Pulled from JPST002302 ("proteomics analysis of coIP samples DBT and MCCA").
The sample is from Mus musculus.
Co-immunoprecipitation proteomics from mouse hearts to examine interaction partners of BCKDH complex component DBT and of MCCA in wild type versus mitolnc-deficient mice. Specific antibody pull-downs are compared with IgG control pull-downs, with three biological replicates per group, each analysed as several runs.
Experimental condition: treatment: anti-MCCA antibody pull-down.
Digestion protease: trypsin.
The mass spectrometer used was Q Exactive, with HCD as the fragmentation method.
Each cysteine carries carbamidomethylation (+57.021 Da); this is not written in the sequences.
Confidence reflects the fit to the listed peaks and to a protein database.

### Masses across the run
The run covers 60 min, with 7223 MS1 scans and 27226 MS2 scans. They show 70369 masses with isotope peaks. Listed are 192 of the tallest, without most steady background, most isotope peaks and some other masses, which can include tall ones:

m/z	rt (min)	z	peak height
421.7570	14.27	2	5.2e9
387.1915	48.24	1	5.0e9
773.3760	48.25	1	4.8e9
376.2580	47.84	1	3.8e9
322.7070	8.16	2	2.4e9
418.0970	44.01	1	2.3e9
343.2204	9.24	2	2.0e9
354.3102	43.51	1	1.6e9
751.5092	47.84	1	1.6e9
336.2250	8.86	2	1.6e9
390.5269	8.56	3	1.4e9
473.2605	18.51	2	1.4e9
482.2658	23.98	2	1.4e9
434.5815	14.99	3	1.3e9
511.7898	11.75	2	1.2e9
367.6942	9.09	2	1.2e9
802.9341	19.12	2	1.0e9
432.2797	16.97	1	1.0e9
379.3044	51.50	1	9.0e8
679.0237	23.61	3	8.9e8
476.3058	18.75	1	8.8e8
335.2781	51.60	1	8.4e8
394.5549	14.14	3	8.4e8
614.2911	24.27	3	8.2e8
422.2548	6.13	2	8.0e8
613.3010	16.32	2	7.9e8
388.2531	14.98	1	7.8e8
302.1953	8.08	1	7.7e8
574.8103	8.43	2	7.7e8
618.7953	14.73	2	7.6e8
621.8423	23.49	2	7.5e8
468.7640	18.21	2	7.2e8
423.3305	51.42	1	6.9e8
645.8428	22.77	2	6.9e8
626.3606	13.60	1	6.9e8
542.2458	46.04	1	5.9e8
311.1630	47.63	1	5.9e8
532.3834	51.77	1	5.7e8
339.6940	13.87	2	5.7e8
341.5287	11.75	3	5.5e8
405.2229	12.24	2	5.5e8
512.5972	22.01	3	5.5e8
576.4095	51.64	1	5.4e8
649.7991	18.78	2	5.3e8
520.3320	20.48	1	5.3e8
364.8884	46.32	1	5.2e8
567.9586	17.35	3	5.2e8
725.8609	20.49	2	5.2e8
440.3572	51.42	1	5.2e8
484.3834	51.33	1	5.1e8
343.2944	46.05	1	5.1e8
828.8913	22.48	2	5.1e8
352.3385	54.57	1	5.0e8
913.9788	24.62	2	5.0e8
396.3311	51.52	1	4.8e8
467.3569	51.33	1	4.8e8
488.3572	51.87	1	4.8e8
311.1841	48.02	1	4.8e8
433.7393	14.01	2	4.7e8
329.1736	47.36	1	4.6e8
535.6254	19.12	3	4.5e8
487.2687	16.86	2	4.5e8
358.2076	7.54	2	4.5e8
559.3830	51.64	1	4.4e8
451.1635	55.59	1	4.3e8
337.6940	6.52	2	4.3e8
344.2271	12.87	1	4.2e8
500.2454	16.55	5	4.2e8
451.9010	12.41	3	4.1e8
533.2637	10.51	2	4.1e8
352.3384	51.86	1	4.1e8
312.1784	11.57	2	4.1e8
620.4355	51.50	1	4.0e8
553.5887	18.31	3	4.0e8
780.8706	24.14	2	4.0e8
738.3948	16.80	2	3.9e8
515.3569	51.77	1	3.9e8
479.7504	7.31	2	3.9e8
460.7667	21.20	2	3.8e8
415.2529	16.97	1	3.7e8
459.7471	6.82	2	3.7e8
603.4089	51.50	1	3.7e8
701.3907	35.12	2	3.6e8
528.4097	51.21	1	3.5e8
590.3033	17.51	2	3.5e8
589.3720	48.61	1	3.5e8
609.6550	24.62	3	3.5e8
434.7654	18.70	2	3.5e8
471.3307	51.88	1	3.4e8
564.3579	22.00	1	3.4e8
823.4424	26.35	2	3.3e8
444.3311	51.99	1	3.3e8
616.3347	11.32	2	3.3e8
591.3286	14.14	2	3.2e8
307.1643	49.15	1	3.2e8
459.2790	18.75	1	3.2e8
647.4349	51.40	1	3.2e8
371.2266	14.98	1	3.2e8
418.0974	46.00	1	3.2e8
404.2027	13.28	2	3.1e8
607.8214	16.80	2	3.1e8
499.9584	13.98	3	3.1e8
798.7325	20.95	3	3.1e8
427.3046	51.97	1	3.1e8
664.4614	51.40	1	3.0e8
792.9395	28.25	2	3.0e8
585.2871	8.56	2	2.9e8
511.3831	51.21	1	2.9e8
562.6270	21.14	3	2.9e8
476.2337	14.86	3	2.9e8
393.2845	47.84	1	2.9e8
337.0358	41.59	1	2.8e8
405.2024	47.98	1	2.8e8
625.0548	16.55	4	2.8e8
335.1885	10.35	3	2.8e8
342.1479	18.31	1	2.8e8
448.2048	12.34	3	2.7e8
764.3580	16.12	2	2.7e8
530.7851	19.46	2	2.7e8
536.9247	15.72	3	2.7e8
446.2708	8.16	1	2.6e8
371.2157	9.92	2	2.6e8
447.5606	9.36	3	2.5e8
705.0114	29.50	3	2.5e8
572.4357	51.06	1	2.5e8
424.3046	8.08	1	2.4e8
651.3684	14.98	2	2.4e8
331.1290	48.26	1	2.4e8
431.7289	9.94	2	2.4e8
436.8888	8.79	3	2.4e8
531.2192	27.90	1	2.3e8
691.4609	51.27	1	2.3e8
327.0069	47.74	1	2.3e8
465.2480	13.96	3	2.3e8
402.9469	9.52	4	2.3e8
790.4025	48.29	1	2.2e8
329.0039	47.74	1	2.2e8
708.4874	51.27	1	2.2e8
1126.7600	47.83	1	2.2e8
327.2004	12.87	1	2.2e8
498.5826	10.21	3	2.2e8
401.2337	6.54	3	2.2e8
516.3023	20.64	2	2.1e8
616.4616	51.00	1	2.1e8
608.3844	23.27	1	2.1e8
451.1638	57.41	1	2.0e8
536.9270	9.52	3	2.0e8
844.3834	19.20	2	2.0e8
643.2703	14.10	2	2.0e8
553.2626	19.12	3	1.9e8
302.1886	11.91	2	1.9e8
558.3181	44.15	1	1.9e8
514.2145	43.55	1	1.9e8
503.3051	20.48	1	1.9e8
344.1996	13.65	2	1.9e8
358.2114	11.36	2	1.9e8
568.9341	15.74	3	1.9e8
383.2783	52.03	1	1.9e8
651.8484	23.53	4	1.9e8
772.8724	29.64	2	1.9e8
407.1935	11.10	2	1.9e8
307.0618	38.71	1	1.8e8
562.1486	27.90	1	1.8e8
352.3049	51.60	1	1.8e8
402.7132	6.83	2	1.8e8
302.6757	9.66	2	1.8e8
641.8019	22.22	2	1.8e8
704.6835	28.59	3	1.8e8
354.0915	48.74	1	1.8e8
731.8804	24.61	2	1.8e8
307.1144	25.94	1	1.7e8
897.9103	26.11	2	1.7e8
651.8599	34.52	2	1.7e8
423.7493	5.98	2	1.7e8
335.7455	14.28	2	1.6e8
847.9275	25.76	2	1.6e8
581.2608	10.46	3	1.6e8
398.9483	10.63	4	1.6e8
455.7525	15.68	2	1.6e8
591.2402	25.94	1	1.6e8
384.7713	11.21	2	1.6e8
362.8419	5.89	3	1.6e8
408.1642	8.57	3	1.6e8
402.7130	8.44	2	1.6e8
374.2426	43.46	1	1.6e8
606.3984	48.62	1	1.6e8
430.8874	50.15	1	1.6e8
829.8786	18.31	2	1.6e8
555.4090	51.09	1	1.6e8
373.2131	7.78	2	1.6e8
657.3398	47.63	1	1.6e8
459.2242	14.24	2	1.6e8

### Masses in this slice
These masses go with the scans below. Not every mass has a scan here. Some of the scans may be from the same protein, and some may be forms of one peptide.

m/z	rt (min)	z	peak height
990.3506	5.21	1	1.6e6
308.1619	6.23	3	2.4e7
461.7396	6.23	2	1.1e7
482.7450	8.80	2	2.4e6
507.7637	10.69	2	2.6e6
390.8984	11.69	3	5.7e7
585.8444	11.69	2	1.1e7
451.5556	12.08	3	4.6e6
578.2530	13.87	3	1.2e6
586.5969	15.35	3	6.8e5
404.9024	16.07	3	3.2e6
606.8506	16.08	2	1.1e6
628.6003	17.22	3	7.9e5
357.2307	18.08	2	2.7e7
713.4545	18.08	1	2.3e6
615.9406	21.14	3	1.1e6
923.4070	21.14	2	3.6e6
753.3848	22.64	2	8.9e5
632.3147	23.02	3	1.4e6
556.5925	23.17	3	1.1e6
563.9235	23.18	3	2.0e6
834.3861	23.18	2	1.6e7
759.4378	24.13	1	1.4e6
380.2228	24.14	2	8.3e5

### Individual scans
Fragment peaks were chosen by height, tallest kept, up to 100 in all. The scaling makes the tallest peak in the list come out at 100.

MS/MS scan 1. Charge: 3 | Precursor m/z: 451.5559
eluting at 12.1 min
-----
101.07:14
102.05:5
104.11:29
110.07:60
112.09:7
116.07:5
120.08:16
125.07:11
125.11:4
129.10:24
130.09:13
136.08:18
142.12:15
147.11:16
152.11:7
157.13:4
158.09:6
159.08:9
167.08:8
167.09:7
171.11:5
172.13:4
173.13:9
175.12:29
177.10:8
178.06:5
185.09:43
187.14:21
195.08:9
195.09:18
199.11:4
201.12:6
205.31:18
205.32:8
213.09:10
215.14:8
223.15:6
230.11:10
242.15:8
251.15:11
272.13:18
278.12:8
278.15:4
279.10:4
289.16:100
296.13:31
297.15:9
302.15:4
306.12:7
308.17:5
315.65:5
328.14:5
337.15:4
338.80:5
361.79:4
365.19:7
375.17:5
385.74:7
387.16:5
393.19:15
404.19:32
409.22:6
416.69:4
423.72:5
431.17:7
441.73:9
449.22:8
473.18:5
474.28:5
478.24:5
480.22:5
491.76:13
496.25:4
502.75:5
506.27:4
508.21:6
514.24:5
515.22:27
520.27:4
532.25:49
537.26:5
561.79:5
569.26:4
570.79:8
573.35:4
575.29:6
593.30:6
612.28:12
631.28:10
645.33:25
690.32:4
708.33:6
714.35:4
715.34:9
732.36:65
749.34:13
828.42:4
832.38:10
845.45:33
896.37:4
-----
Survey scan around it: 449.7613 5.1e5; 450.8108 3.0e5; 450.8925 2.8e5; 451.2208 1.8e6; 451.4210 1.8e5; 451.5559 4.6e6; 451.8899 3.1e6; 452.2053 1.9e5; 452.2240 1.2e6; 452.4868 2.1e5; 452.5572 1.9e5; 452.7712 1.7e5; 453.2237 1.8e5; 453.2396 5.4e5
Possible sequences:
  DPTGHLSLQDNR (99%)
Fragment assignments: 175.12 is y1; 289.16 is y2; 404.19 is y3; 532.25 is y4; 645.33 is y5; 732.36 is y6; 845.45 is y7; 491.76 is y8 2+; 520.27 is y9 2+; 570.79 is y10 2+; 213.09 is b2; 508.21 is b5; 708.33 is b7; 158.09 is y1-NH3; 272.13 is y2-NH3; 387.16 is y3-NH3; 514.24 is y4-H2O; 515.22 is y4-NH3; 714.35 is y6-H2O; 715.34 is y6-NH3; 828.42 is y7-NH3; 561.79 is y10-H2O 2+; 195.08 is b2-H2O; 302.15 is b6-H2O 2+; 690.32 is b7-H2O; 185.09 is a2; 480.22 is a5; 159.08 is int. TG; 167.09 is int. GH-CO; 171.11 is int. PT-CO; 173.13 is int. LS-CO; 195.09 is int. GH; 199.11 is int. PT; 201.12 is int. LS; 223.15 is int. HL-CO; 242.15 is int. LQ; 251.15 is int. HL; 278.12 is int. TGH-H2O; 296.13 is int. TGH; 308.17 is int. GHL; 393.19 is int. PTGH; 409.22 is int. TGHL; 506.27 is int. PTGHL; 593.30 is int. PTGHLS; 101.07 is Imm-Q; 110.07 is Imm-H; 112.09 is Imm-R-NH3

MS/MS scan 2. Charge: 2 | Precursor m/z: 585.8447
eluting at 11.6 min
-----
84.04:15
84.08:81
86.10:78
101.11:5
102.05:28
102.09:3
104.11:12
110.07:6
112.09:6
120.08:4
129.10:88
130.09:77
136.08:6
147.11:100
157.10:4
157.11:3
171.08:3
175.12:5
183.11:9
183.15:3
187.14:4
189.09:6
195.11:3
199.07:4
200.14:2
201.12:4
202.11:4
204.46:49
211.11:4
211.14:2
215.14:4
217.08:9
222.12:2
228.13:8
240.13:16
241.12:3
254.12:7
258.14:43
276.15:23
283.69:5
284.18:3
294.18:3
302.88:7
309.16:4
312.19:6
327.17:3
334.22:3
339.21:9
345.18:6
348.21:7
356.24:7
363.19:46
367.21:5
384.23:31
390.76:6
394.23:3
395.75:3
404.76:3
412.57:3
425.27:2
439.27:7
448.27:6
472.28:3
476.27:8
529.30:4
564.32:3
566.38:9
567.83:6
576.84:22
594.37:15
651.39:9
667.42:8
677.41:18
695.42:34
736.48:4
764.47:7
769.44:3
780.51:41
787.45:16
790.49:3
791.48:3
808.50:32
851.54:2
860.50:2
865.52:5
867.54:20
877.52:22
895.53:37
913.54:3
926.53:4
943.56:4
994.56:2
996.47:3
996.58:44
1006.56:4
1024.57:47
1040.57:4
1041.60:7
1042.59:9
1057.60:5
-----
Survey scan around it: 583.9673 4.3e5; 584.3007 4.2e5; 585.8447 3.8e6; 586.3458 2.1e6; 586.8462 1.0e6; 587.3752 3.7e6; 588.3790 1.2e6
Possible sequences:
  LNRPLTLSEK (99%)
Fragment assignments: 147.11 is y1; 276.15 is y2; 363.19 is y3; 476.27 is y4; 787.45 is y7; 394.23 is y7 2+; 943.56 is y8; 472.28 is y8 2+; 1057.60 is y9; 529.30 is y9 2+; 228.13 is b2; 384.23 is b3; 594.37 is b5; 695.42 is b6; 348.21 is b6 2+; 808.50 is b7; 404.76 is b7 2+; 895.53 is b8; 448.27 is b8 2+; 1024.57 is b9; 129.10 is y1-H2O; 130.09 is y1-NH3; 258.14 is y2-H2O; 345.18 is y3-H2O; 769.44 is y7-H2O; 926.53 is y8-NH3; 1040.57 is y9-NH3; 211.11 is b2-NH3; 367.21 is b3-NH3; 677.41 is b6-H2O; 339.21 is b6-H2O 2+; 790.49 is b7-H2O; 791.48 is b7-NH3; 395.75 is b7-H2O 2+; 877.52 is b8-H2O; 439.27 is b8-H2O 2+; 1006.56 is b9-H2O; 200.14 is a2; 356.24 is a3; 566.38 is a5; 667.42 is a6; 780.51 is a7; 867.54 is a8; 996.58 is a9; 576.84 is prec-H2O 2+; 183.11 is int. LS-H2O; 183.15 is int. PL-CO; 187.14 is int. LT-CO; 189.09 is int. SE-CO; 199.07 is int. SE-H2O; 201.12 is int. LS; 211.14 is int. PL; 215.14 is int. LT; 217.08 is int. SE; 294.18 is int. PLT-H2O; 312.19 is int. PLT; 425.27 is int. PLTL; 84.04 is Imm-E-H2O; 84.08 is Imm-K-NH3; 86.10 is Imm-L/I; 101.11 is Imm-K; 102.05 is Imm-E; 112.09 is Imm-R-NH3

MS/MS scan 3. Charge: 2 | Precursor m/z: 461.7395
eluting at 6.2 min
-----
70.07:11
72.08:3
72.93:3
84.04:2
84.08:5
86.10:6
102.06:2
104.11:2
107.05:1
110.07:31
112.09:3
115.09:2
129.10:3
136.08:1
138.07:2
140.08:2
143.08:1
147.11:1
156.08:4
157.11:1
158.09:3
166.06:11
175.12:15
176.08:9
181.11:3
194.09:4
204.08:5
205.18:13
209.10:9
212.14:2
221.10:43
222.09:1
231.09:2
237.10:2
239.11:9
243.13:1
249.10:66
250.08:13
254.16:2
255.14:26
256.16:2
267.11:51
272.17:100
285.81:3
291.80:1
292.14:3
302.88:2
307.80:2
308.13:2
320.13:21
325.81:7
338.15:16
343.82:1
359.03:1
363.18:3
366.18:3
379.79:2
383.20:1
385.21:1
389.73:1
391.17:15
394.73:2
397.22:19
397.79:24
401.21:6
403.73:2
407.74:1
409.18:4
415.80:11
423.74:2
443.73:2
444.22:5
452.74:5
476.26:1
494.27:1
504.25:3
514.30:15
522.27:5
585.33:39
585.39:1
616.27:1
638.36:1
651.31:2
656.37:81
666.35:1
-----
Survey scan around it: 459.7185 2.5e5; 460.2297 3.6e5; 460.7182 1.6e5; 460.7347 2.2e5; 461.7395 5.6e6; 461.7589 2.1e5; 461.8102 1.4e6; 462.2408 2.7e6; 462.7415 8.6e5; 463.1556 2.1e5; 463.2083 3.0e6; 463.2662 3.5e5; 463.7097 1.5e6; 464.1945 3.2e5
Possible sequences:
  EHAALEPR (99%)
Fragment assignments: 175.12 is y1; 272.17 is y2; 401.21 is y3; 514.30 is y4; 585.33 is y5; 656.37 is y6; 397.22 is y7 2+; 267.11 is b2; 338.15 is b3; 409.18 is b4; 522.27 is b5; 651.31 is b6; 157.11 is y1-H2O; 158.09 is y1-NH3; 254.16 is y2-H2O; 255.14 is y2-NH3; 383.20 is y3-H2O; 638.36 is y6-H2O; 249.10 is b2-H2O; 320.13 is b3-H2O; 391.17 is b4-H2O; 504.25 is b5-H2O; 102.06 is a1; 239.11 is a2; 494.27 is a5; 452.74 is prec-H2O 2+; 115.09 is int. AA-CO; 143.08 is int. AA; 181.11 is int. HA-CO; 209.10 is int. HA; 243.13 is int. LE; 256.16 is int. AAL; 385.21 is int. AALE; 70.07 is Imm-P; 84.04 is Imm-E-H2O; 86.10 is Imm-L/I; 110.07 is Imm-H; 112.09 is Imm-R-NH3

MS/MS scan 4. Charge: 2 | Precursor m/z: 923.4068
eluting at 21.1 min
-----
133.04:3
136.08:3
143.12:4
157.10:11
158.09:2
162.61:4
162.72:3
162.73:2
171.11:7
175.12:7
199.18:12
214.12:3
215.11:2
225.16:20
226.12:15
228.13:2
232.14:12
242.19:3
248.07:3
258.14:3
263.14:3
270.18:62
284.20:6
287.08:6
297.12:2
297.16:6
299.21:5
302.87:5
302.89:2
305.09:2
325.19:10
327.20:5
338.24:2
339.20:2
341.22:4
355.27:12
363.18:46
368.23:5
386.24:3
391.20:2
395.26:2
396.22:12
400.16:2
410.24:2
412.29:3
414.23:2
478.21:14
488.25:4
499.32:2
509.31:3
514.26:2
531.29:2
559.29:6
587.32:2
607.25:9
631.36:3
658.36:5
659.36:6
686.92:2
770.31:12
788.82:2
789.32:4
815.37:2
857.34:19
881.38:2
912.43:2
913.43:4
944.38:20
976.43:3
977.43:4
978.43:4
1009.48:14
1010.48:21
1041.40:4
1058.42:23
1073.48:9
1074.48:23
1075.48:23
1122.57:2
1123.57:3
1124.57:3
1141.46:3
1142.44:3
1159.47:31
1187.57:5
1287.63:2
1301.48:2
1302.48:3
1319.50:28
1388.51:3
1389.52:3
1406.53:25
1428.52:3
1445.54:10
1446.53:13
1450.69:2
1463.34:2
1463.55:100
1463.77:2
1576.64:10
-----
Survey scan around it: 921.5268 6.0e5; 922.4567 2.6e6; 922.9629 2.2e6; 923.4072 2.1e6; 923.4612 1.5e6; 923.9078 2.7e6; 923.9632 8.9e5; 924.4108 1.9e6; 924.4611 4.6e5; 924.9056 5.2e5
Possible sequences:
  VGLIGSCTNSSYEDMGR (99%)
Fragment assignments: 175.12 is y1; 232.14 is y2; 363.18 is y3; 478.21 is y4; 607.25 is y5; 770.31 is y6; 857.34 is y7; 944.38 is y8; 1058.42 is y9; 1159.47 is y10; 1319.50 is y11; 1406.53 is y12; 1463.55 is y13; 1576.64 is y14; 788.82 is y14 2+; 157.10 is b2; 270.18 is b3; 158.09 is y1-NH3; 215.11 is y2-NH3; 1041.40 is y9-NH3; 1141.46 is y10-H2O; 1142.44 is y10-NH3; 1301.48 is y11-H2O; 1302.48 is y11-NH3; 1388.51 is y12-H2O; 1445.54 is y13-H2O; 1446.53 is y13-NH3; 509.31 is b6-H2O; 242.19 is a3; 143.12 is int. GL-CO; 171.11 is int. GL; 248.07 is int. SC; 258.14 is int. IGS; 284.20 is int. GLI; 287.08 is int. GSC-H2O; 305.09 is int. GSC; 341.22 is int. GLIG; 133.04 is Imm-C(cam); 136.08 is Imm-Y; 789.32 is y14 2+ isotope; 1389.52 is y12-H2O isotope
Apparently also in the isolation window: APQVYVLPPPEEEM[+15.9949]TK (2+, m/z 922.46): 297.16 is b3; 396.22 is b4; 559.29 is b5; 658.36 is b6; 976.43 is y8; 1073.48 is y9

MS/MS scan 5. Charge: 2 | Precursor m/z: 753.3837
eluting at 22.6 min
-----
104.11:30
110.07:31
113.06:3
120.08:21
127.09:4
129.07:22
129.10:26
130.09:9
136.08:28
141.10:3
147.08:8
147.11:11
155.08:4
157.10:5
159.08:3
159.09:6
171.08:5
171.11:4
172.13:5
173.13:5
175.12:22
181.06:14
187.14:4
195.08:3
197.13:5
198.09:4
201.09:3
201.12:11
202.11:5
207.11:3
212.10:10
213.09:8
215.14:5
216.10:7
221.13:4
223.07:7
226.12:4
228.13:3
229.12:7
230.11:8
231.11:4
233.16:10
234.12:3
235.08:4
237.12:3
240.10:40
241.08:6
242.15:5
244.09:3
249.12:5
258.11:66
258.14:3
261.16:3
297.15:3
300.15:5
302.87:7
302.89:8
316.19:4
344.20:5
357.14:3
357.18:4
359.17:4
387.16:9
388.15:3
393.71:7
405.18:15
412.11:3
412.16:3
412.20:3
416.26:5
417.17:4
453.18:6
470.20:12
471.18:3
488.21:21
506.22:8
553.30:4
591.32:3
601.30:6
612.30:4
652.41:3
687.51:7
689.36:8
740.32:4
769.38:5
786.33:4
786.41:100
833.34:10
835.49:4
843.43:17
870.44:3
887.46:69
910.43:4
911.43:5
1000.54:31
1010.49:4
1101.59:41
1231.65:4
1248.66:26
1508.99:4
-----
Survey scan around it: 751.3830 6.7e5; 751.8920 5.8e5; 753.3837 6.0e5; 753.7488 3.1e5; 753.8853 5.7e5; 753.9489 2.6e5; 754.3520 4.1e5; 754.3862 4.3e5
Possible sequences:
  [+42.0106]-SQFTITPGSEQIR (85%)
  something unlisted (15%)
Fragment assignments: 175.12 is y1; 416.26 is y3; 689.36 is y6; 786.41 is y7; 393.71 is y7 2+; 887.46 is y8; 1000.54 is y9; 1101.59 is y10; 1248.66 is y11; 258.11 is b2; 405.18 is b3; 506.22 is b4; 769.38 is y7-NH3; 870.44 is y8-NH3; 240.10 is b2-H2O; 241.08 is b2-NH3; 387.16 is b3-H2O; 388.15 is b3-NH3; 488.21 is b4-H2O; 601.30 is b5-H2O; 230.11 is a2; 127.09 is int. PG-CO; 155.08 is int. PG; 187.14 is int. TI-CO; 197.13 is int. TI-H2O; 215.14 is int. TI; 221.13 is int. FT-CO; 231.11 is int. FT-H2O; 242.15 is int. QI; 249.12 is int. FT; 316.19 is int. TIT; 612.30 is int. PGSEQI; 120.08 is Imm-F

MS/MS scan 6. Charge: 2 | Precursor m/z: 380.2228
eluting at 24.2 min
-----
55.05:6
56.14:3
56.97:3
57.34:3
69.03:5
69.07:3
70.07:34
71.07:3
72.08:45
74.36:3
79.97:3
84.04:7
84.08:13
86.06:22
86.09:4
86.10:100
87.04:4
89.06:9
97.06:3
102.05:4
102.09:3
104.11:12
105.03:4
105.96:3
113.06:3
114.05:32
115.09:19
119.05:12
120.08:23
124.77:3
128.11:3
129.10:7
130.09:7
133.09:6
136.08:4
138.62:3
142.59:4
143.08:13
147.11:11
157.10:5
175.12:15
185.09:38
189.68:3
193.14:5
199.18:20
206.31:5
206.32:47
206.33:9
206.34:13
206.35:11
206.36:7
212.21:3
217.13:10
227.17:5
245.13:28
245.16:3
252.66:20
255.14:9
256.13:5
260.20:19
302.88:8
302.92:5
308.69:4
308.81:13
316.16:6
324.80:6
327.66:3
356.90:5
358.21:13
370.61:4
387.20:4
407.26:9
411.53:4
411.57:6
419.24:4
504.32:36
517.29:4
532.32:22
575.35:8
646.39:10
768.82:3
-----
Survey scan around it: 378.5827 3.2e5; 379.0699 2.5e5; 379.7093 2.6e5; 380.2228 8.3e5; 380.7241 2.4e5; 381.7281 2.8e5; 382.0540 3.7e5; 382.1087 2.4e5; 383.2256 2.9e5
Possible sequences:
  [+42.0106]-AAAPFLK (99%)
Fragment assignments: 147.11 is y1; 260.20 is y2; 407.26 is y3; 504.32 is y4; 252.66 is y4 2+; 575.35 is y5; 646.39 is y6; 114.05 is b1; 185.09 is b2; 256.13 is b3; 129.10 is y1-H2O; 130.09 is y1-NH3; 86.06 is a1; 157.10 is a2; 115.09 is int. AA-CO; 143.08 is int. AA; 217.13 is int. PF-CO; 245.13 is int. PF; 316.16 is int. APF; 358.21 is int. PFL; 387.20 is int. AAPF; 70.07 is Imm-P; 84.08 is Imm-K-NH3; 86.10 is Imm-L/I; 120.08 is Imm-F

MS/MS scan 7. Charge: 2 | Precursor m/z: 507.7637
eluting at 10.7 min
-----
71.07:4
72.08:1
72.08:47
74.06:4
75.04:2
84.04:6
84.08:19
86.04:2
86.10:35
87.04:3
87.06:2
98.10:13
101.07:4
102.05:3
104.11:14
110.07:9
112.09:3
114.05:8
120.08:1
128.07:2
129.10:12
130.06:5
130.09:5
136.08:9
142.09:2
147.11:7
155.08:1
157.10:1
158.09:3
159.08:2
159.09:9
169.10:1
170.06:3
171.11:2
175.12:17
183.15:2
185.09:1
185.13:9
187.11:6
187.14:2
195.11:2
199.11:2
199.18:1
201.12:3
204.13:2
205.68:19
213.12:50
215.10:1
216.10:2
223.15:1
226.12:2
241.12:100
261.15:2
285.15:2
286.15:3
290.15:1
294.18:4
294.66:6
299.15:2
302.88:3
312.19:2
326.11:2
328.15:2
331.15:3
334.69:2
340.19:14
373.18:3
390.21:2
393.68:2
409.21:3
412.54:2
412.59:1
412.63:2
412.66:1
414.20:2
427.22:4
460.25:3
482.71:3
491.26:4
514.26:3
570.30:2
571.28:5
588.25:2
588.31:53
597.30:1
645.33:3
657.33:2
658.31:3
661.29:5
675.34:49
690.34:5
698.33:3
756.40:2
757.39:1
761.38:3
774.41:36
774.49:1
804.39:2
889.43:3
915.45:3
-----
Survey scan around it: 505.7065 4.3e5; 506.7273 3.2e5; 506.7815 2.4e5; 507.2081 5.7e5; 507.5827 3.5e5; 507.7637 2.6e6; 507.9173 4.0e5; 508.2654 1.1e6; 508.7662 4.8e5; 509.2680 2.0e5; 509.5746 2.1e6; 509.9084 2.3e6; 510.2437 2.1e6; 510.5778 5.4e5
Possible sequences:
  [+26.0157]-VDVSPTSQR (85%)
  something unlisted (15%)
Fragment assignments: 175.12 is y1; 390.21 is y3; 491.26 is y4; 588.31 is y5; 294.66 is y5 2+; 675.34 is y6; 774.41 is y7; 889.43 is y8; 241.12 is b2; 340.19 is b3; 427.22 is b4; 158.09 is y1-NH3; 286.15 is y2-NH3; 373.18 is y3-NH3; 570.30 is y5-H2O; 571.28 is y5-NH3; 657.33 is y6-H2O; 658.31 is y6-NH3; 756.40 is y7-H2O; 409.21 is b4-H2O; 98.10 is a1; 213.12 is a2; 312.19 is a3; 157.10 is int. SP-CO; 169.10 is int. VS-H2O; 171.11 is int. PT-CO; 185.09 is int. SP; 187.11 is int. VS; 199.11 is int. PT; 215.10 is int. DV; 216.10 is int. SQ; 414.20 is int. PTSQ; 72.08 is Imm-V; 74.06 is Imm-T; 84.04 is Imm-Q-NH3; 101.07 is Imm-Q; 112.09 is Imm-R-NH3

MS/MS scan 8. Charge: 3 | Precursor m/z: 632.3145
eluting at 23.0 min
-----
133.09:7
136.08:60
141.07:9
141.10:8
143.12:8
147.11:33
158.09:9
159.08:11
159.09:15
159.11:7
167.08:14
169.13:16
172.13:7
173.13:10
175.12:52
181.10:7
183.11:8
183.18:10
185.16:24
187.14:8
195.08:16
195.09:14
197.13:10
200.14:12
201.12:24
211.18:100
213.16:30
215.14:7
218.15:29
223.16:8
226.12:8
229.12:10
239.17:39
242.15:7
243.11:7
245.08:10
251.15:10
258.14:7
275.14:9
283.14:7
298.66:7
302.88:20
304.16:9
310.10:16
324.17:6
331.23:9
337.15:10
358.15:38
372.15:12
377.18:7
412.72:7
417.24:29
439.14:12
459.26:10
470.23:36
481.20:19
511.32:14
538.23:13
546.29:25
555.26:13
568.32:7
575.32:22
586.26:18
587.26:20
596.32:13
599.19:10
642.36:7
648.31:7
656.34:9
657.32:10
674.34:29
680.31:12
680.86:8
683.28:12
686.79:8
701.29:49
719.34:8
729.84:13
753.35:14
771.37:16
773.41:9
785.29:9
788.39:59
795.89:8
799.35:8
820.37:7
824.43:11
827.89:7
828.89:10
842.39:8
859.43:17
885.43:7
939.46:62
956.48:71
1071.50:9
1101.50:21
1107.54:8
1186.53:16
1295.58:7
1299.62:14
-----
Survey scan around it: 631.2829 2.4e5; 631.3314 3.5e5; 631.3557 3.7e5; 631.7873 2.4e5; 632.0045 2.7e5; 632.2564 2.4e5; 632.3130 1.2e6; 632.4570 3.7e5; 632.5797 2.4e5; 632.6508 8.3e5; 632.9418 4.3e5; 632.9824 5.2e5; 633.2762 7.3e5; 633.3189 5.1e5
Possible sequences:
  [+26.0157]-IVYGHLDDPANQEIER (85%)
  something unlisted (15%)
Fragment assignments: 175.12 is y1; 304.16 is y2; 417.24 is y3; 546.29 is y4; 674.34 is y5; 788.39 is y6; 859.43 is y7; 956.48 is y8; 1071.50 is y9; 1186.53 is y10; 1299.62 is y11; 828.89 is y14 2+; 239.17 is b2; 459.26 is b4; 596.32 is b5; 298.66 is b5 2+; 824.43 is b7; 412.72 is b7 2+; 939.46 is b8; 470.23 is b8 2+; 1107.54 is b10; 158.09 is y1-NH3; 656.34 is y5-H2O; 657.32 is y5-NH3; 771.37 is y6-NH3; 820.37 is y14-NH3 2+; 211.18 is a2; 568.32 is a5; 195.09 is int. GH; 201.12 is int. LD-CO; 223.16 is int. HL-CO; 229.12 is int. LD; 243.11 is int. NQ; 251.15 is int. HL; 283.14 is int. PAN; 358.15 is int. YGH; 372.15 is int. NQE; 481.20 is int. HLDD; 136.08 is Imm-Y

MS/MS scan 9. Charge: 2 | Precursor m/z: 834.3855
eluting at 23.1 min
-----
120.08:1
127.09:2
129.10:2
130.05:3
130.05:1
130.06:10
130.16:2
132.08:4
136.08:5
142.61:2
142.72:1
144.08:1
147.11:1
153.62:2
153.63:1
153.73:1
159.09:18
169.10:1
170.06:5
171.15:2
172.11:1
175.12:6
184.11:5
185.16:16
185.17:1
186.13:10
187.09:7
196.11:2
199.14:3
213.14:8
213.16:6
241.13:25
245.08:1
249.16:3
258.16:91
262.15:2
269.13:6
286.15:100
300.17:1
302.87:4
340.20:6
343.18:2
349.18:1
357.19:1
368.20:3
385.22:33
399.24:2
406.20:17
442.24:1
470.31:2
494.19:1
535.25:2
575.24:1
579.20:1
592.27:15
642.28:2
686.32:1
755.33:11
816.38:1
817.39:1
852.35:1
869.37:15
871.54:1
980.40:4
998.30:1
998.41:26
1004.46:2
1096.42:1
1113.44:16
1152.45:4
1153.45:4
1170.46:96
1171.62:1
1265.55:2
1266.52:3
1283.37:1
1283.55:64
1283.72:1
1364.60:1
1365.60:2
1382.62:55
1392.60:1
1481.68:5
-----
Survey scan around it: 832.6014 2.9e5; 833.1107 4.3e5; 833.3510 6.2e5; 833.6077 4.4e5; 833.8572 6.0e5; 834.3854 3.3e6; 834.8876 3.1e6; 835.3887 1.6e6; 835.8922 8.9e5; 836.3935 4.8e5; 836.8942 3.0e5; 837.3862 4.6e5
Possible sequences:
  WVVIGDENYGEGSSR (99%)
Fragment assignments: 175.12 is y1; 262.15 is y2; 349.18 is y3; 406.20 is y4; 535.25 is y5; 592.27 is y6; 755.33 is y7; 869.37 is y8; 998.41 is y9; 1113.44 is y10; 1170.46 is y11; 1283.55 is y12; 642.28 is y12 2+; 1382.62 is y13; 1481.68 is y14; 286.15 is b2; 385.22 is b3; 575.24 is y6-NH3; 852.35 is y8-NH3; 980.40 is y9-H2O; 1096.42 is y10-NH3; 1152.45 is y11-H2O; 1153.45 is y11-NH3; 1265.55 is y12-H2O; 1266.52 is y12-NH3; 1364.60 is y13-H2O; 1365.60 is y13-NH3; 258.16 is a2; 171.15 is int. VV-CO; 185.16 is int. VI-CO; 199.14 is int. VV; 213.16 is int. VI; 245.08 is int. DE; 136.08 is Imm-Y; 159.09 is Imm-W

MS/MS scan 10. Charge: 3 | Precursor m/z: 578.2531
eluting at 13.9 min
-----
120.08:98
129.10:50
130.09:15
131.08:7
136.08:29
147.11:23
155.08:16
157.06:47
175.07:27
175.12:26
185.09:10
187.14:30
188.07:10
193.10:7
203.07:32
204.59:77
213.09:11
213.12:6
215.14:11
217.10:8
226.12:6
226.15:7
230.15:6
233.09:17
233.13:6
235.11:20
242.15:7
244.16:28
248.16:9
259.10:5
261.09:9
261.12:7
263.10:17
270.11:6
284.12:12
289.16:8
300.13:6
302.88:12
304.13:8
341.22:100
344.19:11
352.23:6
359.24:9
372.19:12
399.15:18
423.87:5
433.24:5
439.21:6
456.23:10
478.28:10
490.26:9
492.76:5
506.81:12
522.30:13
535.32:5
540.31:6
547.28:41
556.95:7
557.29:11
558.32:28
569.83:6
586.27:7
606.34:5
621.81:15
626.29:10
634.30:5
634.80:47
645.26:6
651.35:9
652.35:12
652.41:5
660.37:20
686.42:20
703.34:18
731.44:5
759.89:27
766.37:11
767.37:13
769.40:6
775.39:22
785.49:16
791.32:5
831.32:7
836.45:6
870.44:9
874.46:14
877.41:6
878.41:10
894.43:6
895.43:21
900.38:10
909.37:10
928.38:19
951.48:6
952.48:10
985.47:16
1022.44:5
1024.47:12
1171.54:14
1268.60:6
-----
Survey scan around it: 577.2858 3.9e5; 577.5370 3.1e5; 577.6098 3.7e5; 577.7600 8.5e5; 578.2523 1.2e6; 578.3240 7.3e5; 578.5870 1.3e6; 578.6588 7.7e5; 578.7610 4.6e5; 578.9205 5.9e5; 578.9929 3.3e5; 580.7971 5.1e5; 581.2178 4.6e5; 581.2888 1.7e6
Possible sequences:
  SDFDPGQ[+0.9840]DTYQHPPK (98%)
Fragment assignments: 147.11 is y1; 244.16 is y2; 341.22 is y3; 478.28 is y4; 606.34 is y5; 769.40 is y6; 870.44 is y7; 985.47 is y8; 1171.54 is y10; 586.27 is y10 2+; 1268.60 is y11; 634.80 is y11 2+; 203.07 is b2; 129.10 is y1-H2O; 130.09 is y1-NH3; 226.15 is y2-H2O; 175.07 is a2; 270.11 is int. DPG; 284.12 is int. PGQ[+0.9840]; 399.15 is int. DPGQ[+0.9840]; 120.08 is Imm-F; 136.08 is Imm-Y

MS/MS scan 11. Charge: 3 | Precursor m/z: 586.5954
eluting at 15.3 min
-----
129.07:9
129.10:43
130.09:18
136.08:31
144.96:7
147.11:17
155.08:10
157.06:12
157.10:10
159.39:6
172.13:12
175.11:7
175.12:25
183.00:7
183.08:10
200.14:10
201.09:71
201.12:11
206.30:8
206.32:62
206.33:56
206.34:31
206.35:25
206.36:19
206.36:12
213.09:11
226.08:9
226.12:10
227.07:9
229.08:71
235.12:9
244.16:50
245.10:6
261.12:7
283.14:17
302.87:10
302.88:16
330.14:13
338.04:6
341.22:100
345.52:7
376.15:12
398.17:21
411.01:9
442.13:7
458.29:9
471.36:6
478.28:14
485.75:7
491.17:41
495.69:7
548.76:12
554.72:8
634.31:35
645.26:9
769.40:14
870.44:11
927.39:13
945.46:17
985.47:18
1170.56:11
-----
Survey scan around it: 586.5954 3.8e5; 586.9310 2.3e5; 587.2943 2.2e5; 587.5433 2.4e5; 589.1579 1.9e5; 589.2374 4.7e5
Relative to scan 10, the neutral mass is about 25.03 Da heavier. The peaks in common include scan 10's y1, y2, y3, y4, y6, y7 and y8.
Possible sequences:
  [+26.0157]-SDFDPGQDTYQHPPK (90%)
Fragment assignments: 147.11 is y1; 244.16 is y2; 341.22 is y3; 478.28 is y4; 769.40 is y6; 870.44 is y7; 985.47 is y8; 1170.56 is y10; 634.31 is y11 2+; 229.08 is b2; 376.15 is b3; 491.17 is b4; 129.10 is y1-H2O; 130.09 is y1-NH3; 548.76 is y9-NH3 2+; 201.09 is a2; 155.08 is int. PG; 213.09 is int. DP; 235.12 is int. HP; 283.14 is int. PGQ; 398.17 is int. DPGQ; 136.08 is Imm-Y

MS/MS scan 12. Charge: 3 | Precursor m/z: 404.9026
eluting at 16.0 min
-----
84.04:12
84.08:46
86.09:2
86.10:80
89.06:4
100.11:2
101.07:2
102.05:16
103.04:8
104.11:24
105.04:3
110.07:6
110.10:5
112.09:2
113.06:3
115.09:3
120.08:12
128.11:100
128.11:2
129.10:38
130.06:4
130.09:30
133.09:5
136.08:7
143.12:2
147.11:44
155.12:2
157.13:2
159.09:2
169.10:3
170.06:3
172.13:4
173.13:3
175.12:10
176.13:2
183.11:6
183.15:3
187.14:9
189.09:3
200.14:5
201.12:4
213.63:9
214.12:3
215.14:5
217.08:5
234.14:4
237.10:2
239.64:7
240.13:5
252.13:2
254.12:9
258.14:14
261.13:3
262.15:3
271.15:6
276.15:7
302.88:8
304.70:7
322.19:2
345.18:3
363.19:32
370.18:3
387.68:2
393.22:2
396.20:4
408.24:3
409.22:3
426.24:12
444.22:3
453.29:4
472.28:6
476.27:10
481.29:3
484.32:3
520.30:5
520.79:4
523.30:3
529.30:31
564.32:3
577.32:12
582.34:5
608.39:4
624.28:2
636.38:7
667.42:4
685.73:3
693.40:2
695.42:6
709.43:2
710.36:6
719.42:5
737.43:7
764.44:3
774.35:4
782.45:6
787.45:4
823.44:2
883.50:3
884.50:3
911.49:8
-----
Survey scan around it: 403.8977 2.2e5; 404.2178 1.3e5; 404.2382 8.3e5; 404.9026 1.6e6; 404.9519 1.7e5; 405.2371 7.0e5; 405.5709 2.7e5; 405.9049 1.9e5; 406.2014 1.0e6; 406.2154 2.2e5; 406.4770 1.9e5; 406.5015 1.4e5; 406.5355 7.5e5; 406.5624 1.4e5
Relative to scan 2, this peptide measures about 42.01 Da heavier. Shared peaks include scan 2's y1, y2, y3, y4, y7, y8 2+ and y9 2+. Shifted by that mass: scan 2's b3 to 426.24, b5 to 636.38, b6 to 737.43.
Possible sequences:
  [+42.0106]-LNRPLTLSEK (90%)
Fragment assignments: 147.11 is y1; 276.15 is y2; 363.19 is y3; 476.27 is y4; 577.32 is y5; 787.45 is y7; 472.28 is y8 2+; 529.30 is y9 2+; 426.24 is b3; 213.63 is b3 2+; 523.30 is b4; 262.15 is b4 2+; 636.38 is b5; 737.43 is b6; 129.10 is y1-H2O; 130.09 is y1-NH3; 258.14 is y2-H2O; 345.18 is y3-H2O; 520.30 is y9-H2O 2+; 520.79 is y9-NH3 2+; 252.13 is b2-H2O; 408.24 is b3-H2O; 409.22 is b3-NH3; 719.42 is b6-H2O; 128.11 is a1; 608.39 is a5; 709.43 is a6; 173.13 is int. LS-CO; 183.11 is int. LS-H2O; 187.14 is int. LT-CO; 189.09 is int. SE-CO; 201.12 is int. LS; 215.14 is int. LT; 217.08 is int. SE; 271.15 is int. NR; 481.29 is int. NRPL; 84.04 is Imm-E-H2O; 84.08 is Imm-K-NH3; 86.10 is Imm-L/I; 102.05 is Imm-E; 112.09 is Imm-R-NH3

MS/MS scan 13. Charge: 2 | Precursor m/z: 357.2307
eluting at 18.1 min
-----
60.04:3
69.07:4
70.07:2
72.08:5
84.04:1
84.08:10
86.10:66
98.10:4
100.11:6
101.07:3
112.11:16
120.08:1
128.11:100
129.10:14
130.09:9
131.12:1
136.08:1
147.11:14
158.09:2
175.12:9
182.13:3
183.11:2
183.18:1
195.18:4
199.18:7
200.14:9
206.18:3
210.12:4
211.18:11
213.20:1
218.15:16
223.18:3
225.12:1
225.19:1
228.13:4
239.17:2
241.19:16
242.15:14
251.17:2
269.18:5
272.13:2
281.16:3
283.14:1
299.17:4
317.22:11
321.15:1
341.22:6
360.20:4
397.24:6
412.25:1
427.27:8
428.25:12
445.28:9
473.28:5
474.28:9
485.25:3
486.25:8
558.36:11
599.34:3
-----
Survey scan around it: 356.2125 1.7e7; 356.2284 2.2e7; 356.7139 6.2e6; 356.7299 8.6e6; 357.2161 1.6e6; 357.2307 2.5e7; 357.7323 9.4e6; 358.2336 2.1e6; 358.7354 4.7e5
Possible sequences:
  [+42.0106]-ILGAVAK (85%)
  something unlisted (15%)
Fragment assignments: 147.11 is y1; 218.15 is y2; 317.22 is y3; 445.28 is y5; 558.36 is y6; 269.18 is b2; 397.24 is b4; 129.10 is y1-H2O; 130.09 is y1-NH3; 200.14 is y2-H2O; 428.25 is y5-NH3; 251.17 is b2-H2O; 128.11 is a1; 241.19 is a2; 228.13 is int. GAV; 242.15 is int. LGA; 299.17 is int. GAVA; 341.22 is int. LGAV; 72.08 is Imm-V; 84.08 is Imm-K-NH3; 86.10 is Imm-L/I

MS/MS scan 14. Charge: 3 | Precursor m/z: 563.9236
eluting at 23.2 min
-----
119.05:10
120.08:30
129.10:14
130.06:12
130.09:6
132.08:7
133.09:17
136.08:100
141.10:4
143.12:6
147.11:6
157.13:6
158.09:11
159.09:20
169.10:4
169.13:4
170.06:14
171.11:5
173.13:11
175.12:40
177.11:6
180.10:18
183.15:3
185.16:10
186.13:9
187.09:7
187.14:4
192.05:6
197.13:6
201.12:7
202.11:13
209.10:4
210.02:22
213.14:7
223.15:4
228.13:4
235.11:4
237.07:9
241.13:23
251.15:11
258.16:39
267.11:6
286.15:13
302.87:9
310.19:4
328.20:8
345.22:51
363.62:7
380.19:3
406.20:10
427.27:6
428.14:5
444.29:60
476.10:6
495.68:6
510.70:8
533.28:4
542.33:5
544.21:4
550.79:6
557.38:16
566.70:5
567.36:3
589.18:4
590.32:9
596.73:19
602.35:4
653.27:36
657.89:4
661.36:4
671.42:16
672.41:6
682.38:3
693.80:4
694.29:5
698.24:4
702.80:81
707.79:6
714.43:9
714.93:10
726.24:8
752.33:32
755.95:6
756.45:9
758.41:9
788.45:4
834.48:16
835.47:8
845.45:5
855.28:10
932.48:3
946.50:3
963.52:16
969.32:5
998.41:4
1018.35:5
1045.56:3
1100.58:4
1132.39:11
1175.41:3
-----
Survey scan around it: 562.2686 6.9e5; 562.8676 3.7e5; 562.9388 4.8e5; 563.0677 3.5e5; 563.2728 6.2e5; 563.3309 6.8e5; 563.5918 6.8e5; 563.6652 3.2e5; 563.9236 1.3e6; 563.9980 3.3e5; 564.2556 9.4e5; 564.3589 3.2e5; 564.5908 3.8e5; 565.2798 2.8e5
Relative to scan 9, this peptide measures about 21.99 Da heavier. Shared peaks include that scan's b2, y1 and y4. Shifted by that mass, divided by the ion's charge: that scan's y12 2+ to 653.27.
Possible sequences:
  WVVIGDENYGEGSSR + a sodium ion in place of a proton (+21.982 Da) (site open) (90%)
Fragment assignments: 175.12 is y1; 406.20 is y4; 510.70 is y9 2+; 596.73 is y11 2+; 653.27 is y12 2+; 702.80 is y13 2+; 752.33 is y14 2+; 286.15 is b2; 158.09 is y1-NH3; 1175.41 is y11-NH3; 693.80 is y13-H2O 2+; 694.29 is y13-NH3 2+; 258.16 is a2; 136.08 is Imm-Y; 159.09 is Imm-W

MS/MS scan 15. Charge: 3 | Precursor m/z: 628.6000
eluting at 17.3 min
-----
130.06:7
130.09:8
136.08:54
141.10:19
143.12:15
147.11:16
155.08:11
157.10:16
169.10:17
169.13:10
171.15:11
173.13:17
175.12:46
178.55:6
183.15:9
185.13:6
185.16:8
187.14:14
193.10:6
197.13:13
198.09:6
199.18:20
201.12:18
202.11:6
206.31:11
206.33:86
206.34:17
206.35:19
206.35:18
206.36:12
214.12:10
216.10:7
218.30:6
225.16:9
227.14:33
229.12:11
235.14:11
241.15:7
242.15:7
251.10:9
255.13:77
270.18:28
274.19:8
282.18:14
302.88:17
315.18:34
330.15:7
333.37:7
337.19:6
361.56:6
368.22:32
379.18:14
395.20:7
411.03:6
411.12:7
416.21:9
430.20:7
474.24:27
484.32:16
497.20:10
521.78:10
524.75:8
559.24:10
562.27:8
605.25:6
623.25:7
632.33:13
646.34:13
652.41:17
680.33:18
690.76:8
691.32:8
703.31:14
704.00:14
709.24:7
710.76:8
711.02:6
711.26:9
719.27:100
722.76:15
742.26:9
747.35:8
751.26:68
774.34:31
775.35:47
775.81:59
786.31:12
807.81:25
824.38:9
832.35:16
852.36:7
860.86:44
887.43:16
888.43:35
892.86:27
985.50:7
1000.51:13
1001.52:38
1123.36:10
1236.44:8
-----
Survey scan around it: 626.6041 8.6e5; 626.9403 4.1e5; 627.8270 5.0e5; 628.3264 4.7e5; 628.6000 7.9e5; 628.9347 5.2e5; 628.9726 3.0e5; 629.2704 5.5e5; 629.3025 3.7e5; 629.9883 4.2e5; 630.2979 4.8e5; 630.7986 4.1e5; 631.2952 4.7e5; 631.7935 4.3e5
Possible sequences: no reliable match

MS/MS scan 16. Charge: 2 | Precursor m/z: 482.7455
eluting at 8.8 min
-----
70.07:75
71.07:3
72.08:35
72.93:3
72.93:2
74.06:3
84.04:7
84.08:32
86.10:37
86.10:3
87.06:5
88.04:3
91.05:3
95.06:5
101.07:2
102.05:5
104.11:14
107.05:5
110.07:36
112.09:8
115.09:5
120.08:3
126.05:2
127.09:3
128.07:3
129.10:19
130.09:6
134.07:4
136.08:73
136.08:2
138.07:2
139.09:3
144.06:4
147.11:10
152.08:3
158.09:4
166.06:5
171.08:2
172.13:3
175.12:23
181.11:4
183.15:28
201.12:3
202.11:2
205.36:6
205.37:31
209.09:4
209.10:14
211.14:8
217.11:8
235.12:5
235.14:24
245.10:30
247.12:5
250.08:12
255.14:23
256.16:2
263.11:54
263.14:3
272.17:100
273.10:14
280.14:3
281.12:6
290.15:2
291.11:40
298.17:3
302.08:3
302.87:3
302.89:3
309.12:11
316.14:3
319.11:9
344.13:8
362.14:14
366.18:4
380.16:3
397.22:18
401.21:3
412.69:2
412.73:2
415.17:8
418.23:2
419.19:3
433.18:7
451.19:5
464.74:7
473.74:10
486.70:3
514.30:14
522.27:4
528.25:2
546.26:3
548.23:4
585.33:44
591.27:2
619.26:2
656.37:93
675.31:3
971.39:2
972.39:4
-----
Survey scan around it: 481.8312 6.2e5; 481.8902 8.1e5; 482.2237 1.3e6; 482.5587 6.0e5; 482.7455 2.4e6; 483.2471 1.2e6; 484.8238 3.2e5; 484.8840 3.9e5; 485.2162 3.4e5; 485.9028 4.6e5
Relative to scan 3, this peptide measures about 42.01 Da heavier. Shared peaks include that scan's y1, y2, y3, y4, y5, y6 and y7 2+. Shifted by that mass: that scan's b2 to 309.12, b3 to 380.16, b4 to 451.19.
Possible sequences:
  [+42.0106]-EHAALEPR (75%)
  something unlisted (25%)
Fragment assignments: 175.12 is y1; 272.17 is y2; 401.21 is y3; 514.30 is y4; 585.33 is y5; 656.37 is y6; 397.22 is y7 2+; 309.12 is b2; 380.16 is b3; 451.19 is b4; 158.09 is y1-NH3; 255.14 is y2-NH3; 291.11 is b2-H2O; 362.14 is b3-H2O; 433.18 is b4-H2O; 546.26 is b5-H2O; 675.31 is b6-H2O; 144.06 is a1; 281.12 is a2; 473.74 is prec-H2O 2+; 181.11 is int. HA-CO; 209.10 is int. HA; 256.16 is int. AAL; 280.14 is int. HAA; 70.07 is Imm-P; 84.04 is Imm-E-H2O; 86.10 is Imm-L/I; 102.05 is Imm-E; 110.07 is Imm-H; 112.09 is Imm-R-NH3

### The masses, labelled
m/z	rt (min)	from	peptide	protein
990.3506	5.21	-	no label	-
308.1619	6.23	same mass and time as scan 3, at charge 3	EHAALEPR	Aco2
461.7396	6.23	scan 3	EHAALEPR	Aco2
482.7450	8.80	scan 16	[+42.0106]-EHAALEPR (uncertain)	Aco2, if the peptide is right
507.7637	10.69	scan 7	[+26.0157]-VDVSPTSQR	Aco2
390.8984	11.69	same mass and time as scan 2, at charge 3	LNRPLTLSEK	Aco2
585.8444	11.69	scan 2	LNRPLTLSEK	Aco2
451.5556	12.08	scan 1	DPTGHLSLQDNR	Man2c1
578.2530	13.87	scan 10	SDFDPGQ[+0.9840]DTYQHPPK	Aco2
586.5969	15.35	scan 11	[+26.0157]-SDFDPGQDTYQHPPK	Aco2
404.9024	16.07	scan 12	[+42.0106]-LNRPLTLSEK	Aco2
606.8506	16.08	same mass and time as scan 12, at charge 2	[+42.0106]-LNRPLTLSEK	Aco2
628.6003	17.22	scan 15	no label	-
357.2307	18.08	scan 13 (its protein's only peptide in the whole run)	[+42.0106]-ILGAVAK	Vcl (rests on one peptide)
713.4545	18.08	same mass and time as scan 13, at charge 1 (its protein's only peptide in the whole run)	[+42.0106]-ILGAVAK	Vcl (rests on one peptide)
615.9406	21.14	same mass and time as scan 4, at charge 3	VGLIGSCTNSSYEDMGR	Aco2
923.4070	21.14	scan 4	VGLIGSCTNSSYEDMGR	Aco2
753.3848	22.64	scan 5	[+42.0106]-SQFTITPGSEQIR	Aco2
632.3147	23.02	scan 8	[+26.0157]-IVYGHLDDPANQEIER	Aco2
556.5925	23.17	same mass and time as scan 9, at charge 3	WVVIGDENYGEGSSR	Aco2
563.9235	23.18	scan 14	WVVIGDENYGEGSSR with a sodium ion in place of a proton (+21.982 Da) (unlocalised)	Aco2
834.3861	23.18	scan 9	WVVIGDENYGEGSSR	Aco2
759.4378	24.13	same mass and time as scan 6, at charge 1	[+42.0106]-AAAPFLK	Man2c1
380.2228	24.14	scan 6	[+42.0106]-AAAPFLK	Man2c1

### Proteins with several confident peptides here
- Scans 1 and 6: 2 peptides of Alpha-mannosidase 2C1 (Man2c1, Q91W89). These scans cover residues 2-8 and 1006-1017 of its 1039 residues.
- Scans 2, 3, 4, 5, 7, 8, 9, 10, 11, 12 and 14: 8 peptides of Aconitate hydratase, mitochondrial (Aco2, Q99KI0). These scans cover residues 59-84, 379-395, 412-424, 535-549, 556-564 and 657-679 of its 780 residues. Scan 16 may belong here too.